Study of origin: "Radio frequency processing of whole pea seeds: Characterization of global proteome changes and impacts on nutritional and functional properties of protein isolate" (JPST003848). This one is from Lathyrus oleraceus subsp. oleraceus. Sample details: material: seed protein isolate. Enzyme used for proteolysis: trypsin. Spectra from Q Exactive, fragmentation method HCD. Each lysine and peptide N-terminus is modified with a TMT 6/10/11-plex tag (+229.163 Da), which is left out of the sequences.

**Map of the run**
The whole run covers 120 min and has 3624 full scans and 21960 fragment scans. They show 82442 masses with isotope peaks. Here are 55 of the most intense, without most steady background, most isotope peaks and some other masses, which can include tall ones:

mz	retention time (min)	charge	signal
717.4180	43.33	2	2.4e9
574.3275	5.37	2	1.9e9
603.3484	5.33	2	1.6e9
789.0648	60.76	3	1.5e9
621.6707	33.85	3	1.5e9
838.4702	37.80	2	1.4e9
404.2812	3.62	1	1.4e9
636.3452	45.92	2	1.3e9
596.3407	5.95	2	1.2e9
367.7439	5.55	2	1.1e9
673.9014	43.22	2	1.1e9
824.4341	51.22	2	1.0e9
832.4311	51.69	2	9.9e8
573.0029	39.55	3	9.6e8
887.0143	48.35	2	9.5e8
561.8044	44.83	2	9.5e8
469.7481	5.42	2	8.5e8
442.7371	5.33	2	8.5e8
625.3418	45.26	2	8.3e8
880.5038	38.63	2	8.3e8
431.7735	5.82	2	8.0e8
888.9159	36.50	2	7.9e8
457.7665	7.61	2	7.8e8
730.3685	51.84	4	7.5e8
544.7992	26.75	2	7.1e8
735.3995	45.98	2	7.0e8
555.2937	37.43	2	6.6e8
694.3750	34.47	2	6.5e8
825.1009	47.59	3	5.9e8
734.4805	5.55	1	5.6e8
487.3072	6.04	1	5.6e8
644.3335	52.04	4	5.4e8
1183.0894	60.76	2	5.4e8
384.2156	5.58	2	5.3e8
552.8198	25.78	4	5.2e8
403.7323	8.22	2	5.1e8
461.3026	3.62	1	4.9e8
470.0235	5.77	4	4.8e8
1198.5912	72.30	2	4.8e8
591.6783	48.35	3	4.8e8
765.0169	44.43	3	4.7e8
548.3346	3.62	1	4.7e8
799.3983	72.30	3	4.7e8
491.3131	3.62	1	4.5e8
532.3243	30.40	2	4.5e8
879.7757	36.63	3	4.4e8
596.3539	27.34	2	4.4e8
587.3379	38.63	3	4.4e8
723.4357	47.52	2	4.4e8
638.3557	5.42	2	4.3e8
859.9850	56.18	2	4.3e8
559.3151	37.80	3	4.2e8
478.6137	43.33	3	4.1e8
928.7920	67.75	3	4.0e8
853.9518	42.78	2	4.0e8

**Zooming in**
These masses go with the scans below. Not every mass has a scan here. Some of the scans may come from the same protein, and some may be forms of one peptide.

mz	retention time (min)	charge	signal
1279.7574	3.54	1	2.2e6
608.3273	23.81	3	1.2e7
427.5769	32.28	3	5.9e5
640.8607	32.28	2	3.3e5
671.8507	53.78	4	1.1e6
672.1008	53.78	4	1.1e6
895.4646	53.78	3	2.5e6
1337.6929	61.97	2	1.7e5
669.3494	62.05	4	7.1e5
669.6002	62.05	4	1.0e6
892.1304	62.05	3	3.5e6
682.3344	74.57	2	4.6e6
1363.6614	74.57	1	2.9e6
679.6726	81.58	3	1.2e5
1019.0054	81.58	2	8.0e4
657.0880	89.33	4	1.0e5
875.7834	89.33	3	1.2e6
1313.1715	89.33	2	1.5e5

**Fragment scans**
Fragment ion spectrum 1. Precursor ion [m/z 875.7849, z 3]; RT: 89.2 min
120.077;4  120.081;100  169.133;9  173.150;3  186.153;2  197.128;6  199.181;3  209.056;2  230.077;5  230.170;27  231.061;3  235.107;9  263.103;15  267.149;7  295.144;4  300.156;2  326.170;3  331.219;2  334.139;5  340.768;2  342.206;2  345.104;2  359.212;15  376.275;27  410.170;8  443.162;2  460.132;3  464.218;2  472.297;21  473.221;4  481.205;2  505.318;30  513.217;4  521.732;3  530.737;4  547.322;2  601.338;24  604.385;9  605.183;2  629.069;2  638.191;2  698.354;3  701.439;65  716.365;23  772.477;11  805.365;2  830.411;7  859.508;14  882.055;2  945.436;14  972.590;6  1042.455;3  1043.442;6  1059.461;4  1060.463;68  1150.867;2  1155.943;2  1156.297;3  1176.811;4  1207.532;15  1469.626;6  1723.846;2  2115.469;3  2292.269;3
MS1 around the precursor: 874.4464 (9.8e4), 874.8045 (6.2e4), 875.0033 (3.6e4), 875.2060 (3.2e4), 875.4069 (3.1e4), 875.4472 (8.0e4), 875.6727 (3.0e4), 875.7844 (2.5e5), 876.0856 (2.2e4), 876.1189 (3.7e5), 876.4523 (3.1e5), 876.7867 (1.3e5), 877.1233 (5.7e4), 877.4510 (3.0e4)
Fragment ions: imm F 120.08, internal-PV-CO 169.13, internal-PV 197.13, internal-DN 230.08, cleaved tag 230.17, internal-DD 231.06, internal-DF-CO 235.11, internal-DF 263.10, internal-FF-CO 267.15, internal-FF 295.14, internal-DAL 300.16, internal-PVE 326.17, a1 331.22, internal-FDA 334.14, internal-DND 345.10, b1 359.21, y1 376.28, internal-DFF 410.17, internal-DNDD 460.13, b2 472.30, internal-FFDA 481.21, y2 505.32, b3 601.34, y3 604.39, b4-H2O 698.35, y4 701.44, b4 716.37, y5 772.48, b5 830.41, y6 859.51, b6 945.44, y7 972.59, b7-H2O 1042.46, b7-NH3 1043.44, b7 1060.46, b8 1207.53, b10 1469.63
Match: ELEDNDDFFDALISAPVEK (0.99)
Protein: Chalcone-flavonone isomerase family protein (KIW84_052157, A0A9D5AEJ6)

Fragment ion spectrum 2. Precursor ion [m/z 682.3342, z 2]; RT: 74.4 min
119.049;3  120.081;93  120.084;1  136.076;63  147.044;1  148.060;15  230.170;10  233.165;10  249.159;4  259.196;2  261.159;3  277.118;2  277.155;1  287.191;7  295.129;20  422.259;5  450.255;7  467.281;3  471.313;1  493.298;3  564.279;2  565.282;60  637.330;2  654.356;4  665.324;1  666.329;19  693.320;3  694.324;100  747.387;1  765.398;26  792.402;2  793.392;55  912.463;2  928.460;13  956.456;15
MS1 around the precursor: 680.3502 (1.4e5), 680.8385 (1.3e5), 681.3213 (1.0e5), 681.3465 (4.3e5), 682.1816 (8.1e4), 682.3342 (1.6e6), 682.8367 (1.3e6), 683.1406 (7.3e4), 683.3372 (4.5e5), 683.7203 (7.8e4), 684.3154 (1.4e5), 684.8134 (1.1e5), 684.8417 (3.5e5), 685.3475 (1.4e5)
Fragment ions: imm F 120.08, imm Y 136.08, y1 148.06, cleaved tag 230.17, internal-LF-CO 233.17, internal-YL-CO 249.16, a1 259.20, internal-LF 261.16, y2-H2O 277.12, internal-YL 277.16, b1 287.19, y2 295.13, a2 422.26, b2 450.26, b3 565.28, a4 666.33, b4 694.32, a5 765.40, b5 793.39, a6 928.46, b6 956.46
Match: GYDEVYLFE (0.99)
Protein: folate gamma-glutamyl hydrolase (KIW84_056597, A0A9D4X0Z7)

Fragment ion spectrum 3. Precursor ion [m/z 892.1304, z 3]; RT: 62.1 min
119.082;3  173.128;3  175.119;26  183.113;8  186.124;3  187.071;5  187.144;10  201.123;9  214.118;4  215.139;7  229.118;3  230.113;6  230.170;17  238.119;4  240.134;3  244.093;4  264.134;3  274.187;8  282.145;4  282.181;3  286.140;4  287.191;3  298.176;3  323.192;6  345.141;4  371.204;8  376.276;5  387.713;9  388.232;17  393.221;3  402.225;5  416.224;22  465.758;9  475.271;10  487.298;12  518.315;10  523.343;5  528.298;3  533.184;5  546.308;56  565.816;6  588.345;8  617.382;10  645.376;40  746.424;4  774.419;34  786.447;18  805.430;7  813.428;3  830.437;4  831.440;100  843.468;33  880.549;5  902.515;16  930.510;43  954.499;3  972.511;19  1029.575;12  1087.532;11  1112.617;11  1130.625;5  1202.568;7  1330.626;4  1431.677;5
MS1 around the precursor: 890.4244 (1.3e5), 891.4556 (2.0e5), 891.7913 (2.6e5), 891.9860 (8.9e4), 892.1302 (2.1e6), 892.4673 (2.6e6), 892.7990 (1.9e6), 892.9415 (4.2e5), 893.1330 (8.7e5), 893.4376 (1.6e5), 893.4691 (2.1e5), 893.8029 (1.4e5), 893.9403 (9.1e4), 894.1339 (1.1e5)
Fragment ions: internal-VT-CO 173.13, y1 175.12, internal-VT-H2O 183.11, internal-VN-CO 186.12, internal-EG 187.07, internal-TL-CO 187.14, internal-VT 201.12, internal-VN 214.12, internal-TL 215.14, internal-VE 229.12, internal-TQ 230.11, cleaved tag 230.17, internal-QD 244.09, y2 274.19, internal-VEG 286.14, b1 287.19, internal-TQD 345.14, y3-NH3 371.20, y3 388.23, b3 475.27, y4 487.30, a4 518.32, b4-H2O 528.30, b4 546.31, y5 588.35, a5 617.38, b5 645.38, a6 746.42, b6 774.42, y7 786.45, b7-H2O 813.43, b7 831.44, y8 843.47, a8 902.52, b8 930.51, y9-H2O 954.50, y9 972.51, b9 1029.58, y10 1087.53, b10-H2O 1112.62, b10 1130.63, y11 1202.57, y12 1330.63, y13 1431.68
Match: GTSAVEGVVTLTQDDEGPTTVNVR (0.99)
Protein: Superoxide dismutase [Cu-Zn], chloroplastic (SODCP, P11964)

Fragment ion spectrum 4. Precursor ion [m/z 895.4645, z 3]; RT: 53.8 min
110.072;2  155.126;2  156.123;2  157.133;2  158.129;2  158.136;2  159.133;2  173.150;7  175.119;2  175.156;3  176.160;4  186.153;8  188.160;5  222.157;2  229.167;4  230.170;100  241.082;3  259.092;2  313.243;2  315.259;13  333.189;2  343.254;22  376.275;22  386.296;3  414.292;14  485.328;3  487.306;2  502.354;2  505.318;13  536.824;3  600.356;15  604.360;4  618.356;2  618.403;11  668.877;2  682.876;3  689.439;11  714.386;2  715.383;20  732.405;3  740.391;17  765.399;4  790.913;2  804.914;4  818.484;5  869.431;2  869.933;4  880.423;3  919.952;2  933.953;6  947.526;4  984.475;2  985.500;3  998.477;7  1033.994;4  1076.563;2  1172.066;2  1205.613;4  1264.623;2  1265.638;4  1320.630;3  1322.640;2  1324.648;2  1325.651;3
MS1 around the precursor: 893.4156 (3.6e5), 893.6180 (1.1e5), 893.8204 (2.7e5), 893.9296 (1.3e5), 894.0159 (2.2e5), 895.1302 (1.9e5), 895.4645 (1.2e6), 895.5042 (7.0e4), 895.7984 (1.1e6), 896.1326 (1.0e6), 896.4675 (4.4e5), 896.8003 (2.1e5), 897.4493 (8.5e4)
Fragment ions: cleaved tag 230.17, internal-EE-H2O 241.08, internal-EE 259.09, a1 315.26, b1 343.25, y1 376.28, a2 386.30, b2 414.29, b3 485.33, y2-H2O 487.31, y2 505.32, b6²⁺ 536.82, b4 600.36, b7²⁺ 618.36, y3 618.40, b8²⁺ 682.88, y4 689.44, b5 715.38, b9²⁺ 740.39, internal-DKYE 765.40, b10²⁺ 804.91, y5 818.48, b11²⁺ 869.43, b11²⁺ 13C 869.93, b12²⁺ 933.95, y6 947.53, y12²⁺ 985.50, b13²⁺ 998.48, b14²⁺ 1033.99, y7 1076.56, y8 1205.61, y9 1320.63
Match: LAADDKYEDEEEEALEK (0.99)
Protein: Chalcone-flavonone isomerase family protein (KIW84_052157, A0A9D5AEJ6)

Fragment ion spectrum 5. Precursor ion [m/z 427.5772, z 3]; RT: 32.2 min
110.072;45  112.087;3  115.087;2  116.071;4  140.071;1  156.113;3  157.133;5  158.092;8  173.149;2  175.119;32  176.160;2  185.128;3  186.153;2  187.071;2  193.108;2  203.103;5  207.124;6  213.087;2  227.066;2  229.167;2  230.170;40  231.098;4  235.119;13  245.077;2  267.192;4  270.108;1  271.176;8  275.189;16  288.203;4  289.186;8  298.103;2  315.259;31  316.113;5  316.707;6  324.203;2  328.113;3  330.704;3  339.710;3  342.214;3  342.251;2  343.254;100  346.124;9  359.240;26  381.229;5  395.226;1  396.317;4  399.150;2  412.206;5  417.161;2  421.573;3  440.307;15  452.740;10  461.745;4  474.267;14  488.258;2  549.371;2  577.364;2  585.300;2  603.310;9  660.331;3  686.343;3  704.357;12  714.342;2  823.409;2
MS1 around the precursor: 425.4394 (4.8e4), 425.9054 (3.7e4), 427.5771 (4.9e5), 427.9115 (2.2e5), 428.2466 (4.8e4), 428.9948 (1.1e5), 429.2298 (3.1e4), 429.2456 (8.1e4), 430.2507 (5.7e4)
Fragment ions: imm H 110.07, imm R-NH3 112.09, internal-AI-CO 157.13, y1-NH3 158.09, y1 175.12, internal-AI 185.13, internal-DA 187.07, internal-TE-CO 203.10, internal-PH-CO 207.12, internal-TE-H2O 213.09, internal-ED-H2O 227.07, cleaved tag 230.17, internal-TE 231.10, internal-PH 235.12, internal-ED 245.08, y2-NH3 271.18, y2 288.20, b3²⁺ 289.19, internal-EDA-H2O 298.10, a1 315.26, internal-EDA 316.11, internal-TED-H2O 328.11, b4-H2O²⁺ 330.70, b4²⁺ 339.71, y3-NH3 342.21, b1 343.25, internal-TED 346.12, y3 359.24, b5-H2O²⁺ 395.23, y7-H2O²⁺ 412.21, internal-TEDA 417.16, precursor-H2O³⁺ 421.57, b2 440.31, b6-H2O²⁺ 452.74, b6²⁺ 461.75, y4 474.27, b7-H2O²⁺ 488.26, a3 549.37, b3 577.36, y5-H2O 585.30, y5 603.31, y6-H2O 686.34, y6 704.36, y7-H2O 823.41
Match: IPHTEDAIR (0.99)
Protein: folate gamma-glutamyl hydrolase (KIW84_056597, A0A9D4X0Z7)

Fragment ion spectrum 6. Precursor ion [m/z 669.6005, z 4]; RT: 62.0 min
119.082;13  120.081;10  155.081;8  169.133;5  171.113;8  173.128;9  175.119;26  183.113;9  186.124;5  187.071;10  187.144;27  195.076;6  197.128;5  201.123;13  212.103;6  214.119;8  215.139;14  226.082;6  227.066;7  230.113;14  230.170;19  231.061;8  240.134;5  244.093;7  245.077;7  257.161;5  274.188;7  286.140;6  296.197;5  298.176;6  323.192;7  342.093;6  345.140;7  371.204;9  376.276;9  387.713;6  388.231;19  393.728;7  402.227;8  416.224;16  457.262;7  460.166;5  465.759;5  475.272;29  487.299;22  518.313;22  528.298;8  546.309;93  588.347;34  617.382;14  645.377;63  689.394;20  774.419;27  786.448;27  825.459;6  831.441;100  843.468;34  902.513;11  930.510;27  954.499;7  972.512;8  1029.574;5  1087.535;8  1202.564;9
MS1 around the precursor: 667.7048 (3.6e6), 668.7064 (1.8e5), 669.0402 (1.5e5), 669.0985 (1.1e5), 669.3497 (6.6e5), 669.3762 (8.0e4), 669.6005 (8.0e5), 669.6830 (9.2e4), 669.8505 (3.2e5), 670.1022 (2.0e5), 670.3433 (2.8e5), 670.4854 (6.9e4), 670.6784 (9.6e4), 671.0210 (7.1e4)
Fragment ions: internal-GP 155.08, internal-AV 171.11, internal-VT-CO 173.13, y1 175.12, internal-VT-H2O 183.11, internal-VN-CO 186.12, internal-EG 187.07, internal-TL-CO 187.14, internal-TL-H2O 197.13, internal-VT 201.12, internal-TQ-H2O 212.10, internal-VN 214.12, internal-TL 215.14, internal-DE-H2O 227.07, internal-TQ 230.11, cleaved tag 230.17, internal-DD 231.06, internal-QD 244.09, internal-DE 245.08, y2-NH3 257.16, y2 274.19, internal-VEG 286.14, internal-TQD 345.14, y3-NH3 371.20, y3 388.23, y7²⁺ 393.73, b3-H2O 457.26, internal-TQDD 460.17, b3 475.27, y4 487.30, a4 518.31, b4-H2O 528.30, b4 546.31, y5 588.35, a5 617.38, b5 645.38, y6 689.39, b6 774.42, y7 786.45, y8-H2O 825.46, b7 831.44, y8 843.47, a8 902.51, b8 930.51, y9-H2O 954.50, y9 972.51, b9 1029.57, y10 1087.54, y11 1202.56
Match: GTSAVEGVVTLTQDDEGPTTVNVR with an M+1 precursor (0.99)
Protein: Superoxide dismutase [Cu-Zn], chloroplastic (SODCP, P11964)

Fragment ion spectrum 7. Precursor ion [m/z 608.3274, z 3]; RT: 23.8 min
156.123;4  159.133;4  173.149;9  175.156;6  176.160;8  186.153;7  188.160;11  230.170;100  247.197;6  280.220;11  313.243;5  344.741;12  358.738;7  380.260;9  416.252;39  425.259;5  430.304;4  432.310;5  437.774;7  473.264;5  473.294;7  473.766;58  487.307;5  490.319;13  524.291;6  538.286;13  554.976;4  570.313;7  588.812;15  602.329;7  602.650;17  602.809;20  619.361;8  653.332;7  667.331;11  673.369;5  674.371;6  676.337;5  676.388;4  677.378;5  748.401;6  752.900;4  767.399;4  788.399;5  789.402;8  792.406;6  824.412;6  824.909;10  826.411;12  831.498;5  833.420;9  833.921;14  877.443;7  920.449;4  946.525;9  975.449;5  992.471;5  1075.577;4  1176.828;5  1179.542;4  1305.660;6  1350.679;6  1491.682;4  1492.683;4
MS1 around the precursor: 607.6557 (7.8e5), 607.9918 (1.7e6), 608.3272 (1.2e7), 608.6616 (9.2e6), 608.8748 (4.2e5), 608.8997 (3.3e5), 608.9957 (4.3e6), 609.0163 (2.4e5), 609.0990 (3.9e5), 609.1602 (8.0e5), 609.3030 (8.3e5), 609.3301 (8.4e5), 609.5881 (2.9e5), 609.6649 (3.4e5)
Fragment ions: nothing assigned
Match: no confident match

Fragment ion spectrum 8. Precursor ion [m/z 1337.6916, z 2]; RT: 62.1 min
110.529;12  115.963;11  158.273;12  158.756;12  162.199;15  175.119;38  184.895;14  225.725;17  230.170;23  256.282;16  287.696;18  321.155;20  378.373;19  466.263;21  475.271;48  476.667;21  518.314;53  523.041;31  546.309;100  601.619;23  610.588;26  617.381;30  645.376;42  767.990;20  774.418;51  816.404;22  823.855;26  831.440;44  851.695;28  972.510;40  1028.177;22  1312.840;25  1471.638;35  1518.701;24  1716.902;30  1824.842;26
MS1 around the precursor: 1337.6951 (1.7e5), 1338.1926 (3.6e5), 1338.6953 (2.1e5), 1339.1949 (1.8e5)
Same neutral mass as scan 3, at another charge and at about the same time. Recurring here: scan 3's b3, b4, b5, b6, b7, y1 and y9.
Fragment ions: y1 175.12, cleaved tag 230.17, b3 475.27, a4 518.31, b4 546.31, a5 617.38, b5 645.38, b6 774.42, b7 831.44, y9 972.51
Match: GTSAVEGVVTLTQDDEGPTTVNVR (0.90)
Protein: Superoxide dismutase [Cu-Zn], chloroplastic (SODCP, P11964)

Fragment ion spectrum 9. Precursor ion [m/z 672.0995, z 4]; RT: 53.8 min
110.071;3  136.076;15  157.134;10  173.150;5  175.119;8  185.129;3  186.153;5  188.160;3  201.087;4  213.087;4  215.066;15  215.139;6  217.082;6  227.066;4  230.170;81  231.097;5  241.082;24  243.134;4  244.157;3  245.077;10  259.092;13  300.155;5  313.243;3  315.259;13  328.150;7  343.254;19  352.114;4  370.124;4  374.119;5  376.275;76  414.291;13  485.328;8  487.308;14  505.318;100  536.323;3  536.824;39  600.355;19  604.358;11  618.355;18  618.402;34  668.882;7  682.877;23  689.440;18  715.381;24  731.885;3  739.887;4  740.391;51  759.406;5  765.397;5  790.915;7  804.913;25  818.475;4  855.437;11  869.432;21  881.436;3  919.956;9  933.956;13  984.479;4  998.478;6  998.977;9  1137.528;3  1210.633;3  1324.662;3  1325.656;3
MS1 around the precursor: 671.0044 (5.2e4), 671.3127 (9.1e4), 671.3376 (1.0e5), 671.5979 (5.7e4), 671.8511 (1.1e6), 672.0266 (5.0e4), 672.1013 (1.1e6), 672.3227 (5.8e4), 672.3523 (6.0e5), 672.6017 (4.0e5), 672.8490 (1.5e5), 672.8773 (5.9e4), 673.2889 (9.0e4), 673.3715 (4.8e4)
Fragment ions: imm Y 136.08, internal-AL-CO 157.13, internal-AL 185.13, internal-EA 201.09, internal-LE-CO 215.14, internal-ED-CO 217.08, internal-ED-H2O 227.07, cleaved tag 230.17, internal-EE-CO 231.10, internal-EE-H2O 241.08, internal-LE 243.13, y2-H2O²⁺ 244.16, internal-ED 245.08, internal-EE 259.09, a1 315.26, b1 343.25, internal-EDE 374.12, y1 376.28, b2 414.29, b3 485.33, y2-H2O 487.31, y2 505.32, b6²⁺ 536.82, b4 600.36, b7²⁺ 618.36, y3 618.40, b8²⁺ 682.88, y4 689.44, b5 715.38, b9²⁺ 740.39, internal-DKYE 765.40, b10²⁺ 804.91, y5 818.48, b11²⁺ 869.43, b12²⁺ 933.96, b13²⁺ 998.48, b13²⁺ 13C 998.98
Match: LAADDKYEDEEEEALEK with an M+1 precursor (0.99)
Protein: Chalcone-flavonone isomerase family protein (KIW84_052157, A0A9D5AEJ6)

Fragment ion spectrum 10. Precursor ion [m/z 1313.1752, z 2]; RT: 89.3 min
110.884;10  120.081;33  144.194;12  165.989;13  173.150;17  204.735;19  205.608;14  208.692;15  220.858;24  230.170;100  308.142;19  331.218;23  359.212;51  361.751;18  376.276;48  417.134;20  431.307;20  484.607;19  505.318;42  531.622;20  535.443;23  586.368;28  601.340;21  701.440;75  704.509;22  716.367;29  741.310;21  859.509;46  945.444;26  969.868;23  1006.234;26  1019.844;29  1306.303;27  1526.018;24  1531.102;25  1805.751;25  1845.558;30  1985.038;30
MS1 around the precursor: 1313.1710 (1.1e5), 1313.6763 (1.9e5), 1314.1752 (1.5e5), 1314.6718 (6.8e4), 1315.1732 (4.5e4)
The same neutral mass as scan 1, in a different charge state and at about the same time. Shared peaks include that scan's b1, b3, b4, b6, y1, y2, y4 and y6.
Fragment ions: imm F 120.08, cleaved tag 230.17, a1 331.22, b1 359.21, y1 376.28, y2 505.32, b3 601.34, y4 701.44, b4 716.37, y6 859.51, b6 945.44
Match: ELEDNDDFFDALISAPVEK (0.90)
Protein: Chalcone-flavonone isomerase family protein (KIW84_052157, A0A9D5AEJ6)

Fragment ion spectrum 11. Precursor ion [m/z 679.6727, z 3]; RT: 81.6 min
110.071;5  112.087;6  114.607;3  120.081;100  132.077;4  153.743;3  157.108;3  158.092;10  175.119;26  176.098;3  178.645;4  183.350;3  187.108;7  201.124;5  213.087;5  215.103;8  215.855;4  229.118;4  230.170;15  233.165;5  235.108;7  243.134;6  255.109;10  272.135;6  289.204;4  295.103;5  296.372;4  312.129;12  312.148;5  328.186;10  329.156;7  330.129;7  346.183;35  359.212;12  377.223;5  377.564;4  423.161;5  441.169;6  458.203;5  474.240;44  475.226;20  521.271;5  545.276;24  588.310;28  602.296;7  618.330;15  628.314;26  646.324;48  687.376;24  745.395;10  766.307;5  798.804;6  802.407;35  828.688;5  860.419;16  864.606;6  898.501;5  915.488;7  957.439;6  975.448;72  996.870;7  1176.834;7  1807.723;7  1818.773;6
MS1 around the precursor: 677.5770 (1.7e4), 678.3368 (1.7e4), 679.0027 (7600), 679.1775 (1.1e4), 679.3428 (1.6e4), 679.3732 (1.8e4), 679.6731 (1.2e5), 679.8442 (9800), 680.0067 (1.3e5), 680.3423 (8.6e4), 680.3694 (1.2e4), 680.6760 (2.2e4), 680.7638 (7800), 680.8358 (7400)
Fragment ions: imm R-NH3 112.09, imm F 120.08, y1-H2O 157.11, y1-NH3 158.09, y1 175.12, internal-VD-CO 187.11, internal-TV 201.12, internal-VD 215.10, internal-ID 229.12, cleaved tag 230.17, internal-IE 243.13, y2-NH3 272.14, internal-IDV 328.19, y3-NH3 329.16, internal-VDD 330.13, y3 346.18, b1 359.21, y4-NH3 458.20, b2 474.24, y4 475.23, b3 545.28, y5 588.31, a4 618.33, b4-H2O 628.31, b4 646.32, y6 687.38, b5 745.40, y7 802.41, b6 860.42, y8 915.49, b7-H2O 957.44, b7 975.45
Match: EDATVDDFIDVIEGNR (0.99)
Protein: Developmentally-regulated GTP-binding protein 2 (KIW84_045752, A0A9D4XNY0)

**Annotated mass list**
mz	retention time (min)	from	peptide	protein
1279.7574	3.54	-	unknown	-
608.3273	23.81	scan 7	unknown	-
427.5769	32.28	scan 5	IPHTEDAIR	folate gamma-glutamyl hydrolase (A0A9D4X0Z7)
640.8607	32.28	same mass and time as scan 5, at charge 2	IPHTEDAIR	folate gamma-glutamyl hydrolase (A0A9D4X0Z7)
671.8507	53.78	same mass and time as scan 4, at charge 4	LAADDKYEDEEEEALEK	Chalcone-flavonone isomerase family protein (A0A9D5AEJ6)
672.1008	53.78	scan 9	LAADDKYEDEEEEALEK with an M+1 precursor	Chalcone-flavonone isomerase family protein (A0A9D5AEJ6)
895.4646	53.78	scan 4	LAADDKYEDEEEEALEK	Chalcone-flavonone isomerase family protein (A0A9D5AEJ6)
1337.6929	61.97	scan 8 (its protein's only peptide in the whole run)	GTSAVEGVVTLTQDDEGPTTVNVR	SODCP (rests on one peptide)
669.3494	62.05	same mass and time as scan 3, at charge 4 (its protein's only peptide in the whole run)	GTSAVEGVVTLTQDDEGPTTVNVR	SODCP (rests on one peptide)
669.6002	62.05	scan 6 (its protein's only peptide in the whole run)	GTSAVEGVVTLTQDDEGPTTVNVR with an M+1 precursor	SODCP (rests on one peptide)
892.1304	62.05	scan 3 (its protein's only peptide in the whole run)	GTSAVEGVVTLTQDDEGPTTVNVR	SODCP (rests on one peptide)
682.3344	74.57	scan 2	GYDEVYLFE	folate gamma-glutamyl hydrolase (A0A9D4X0Z7)
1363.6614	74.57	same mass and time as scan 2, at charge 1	GYDEVYLFE	folate gamma-glutamyl hydrolase (A0A9D4X0Z7)
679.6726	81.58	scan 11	EDATVDDFIDVIEGNR	Developmentally-regulated GTP-binding protein 2 (A0A9D4XNY0)
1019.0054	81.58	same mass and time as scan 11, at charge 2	EDATVDDFIDVIEGNR	Developmentally-regulated GTP-binding protein 2 (A0A9D4XNY0)
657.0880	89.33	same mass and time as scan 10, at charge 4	ELEDNDDFFDALISAPVEK	Chalcone-flavonone isomerase family protein (A0A9D5AEJ6)
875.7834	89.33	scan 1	ELEDNDDFFDALISAPVEK	Chalcone-flavonone isomerase family protein (A0A9D5AEJ6)
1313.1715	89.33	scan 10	ELEDNDDFFDALISAPVEK	Chalcone-flavonone isomerase family protein (A0A9D5AEJ6)

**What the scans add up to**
- Scans 1, 4, 9 and 10: 2 peptides of Chalcone-flavonone isomerase family protein (KIW84_052157, A0A9D5AEJ6). These scans cover residues 82-100 and 127-143 of its 224 residues.
- Scans 2 and 5: 2 peptides of folate gamma-glutamyl hydrolase (KIW84_056597, A0A9D4X0Z7). These scans cover residues 275-283 and 327-335 of its 335 residues.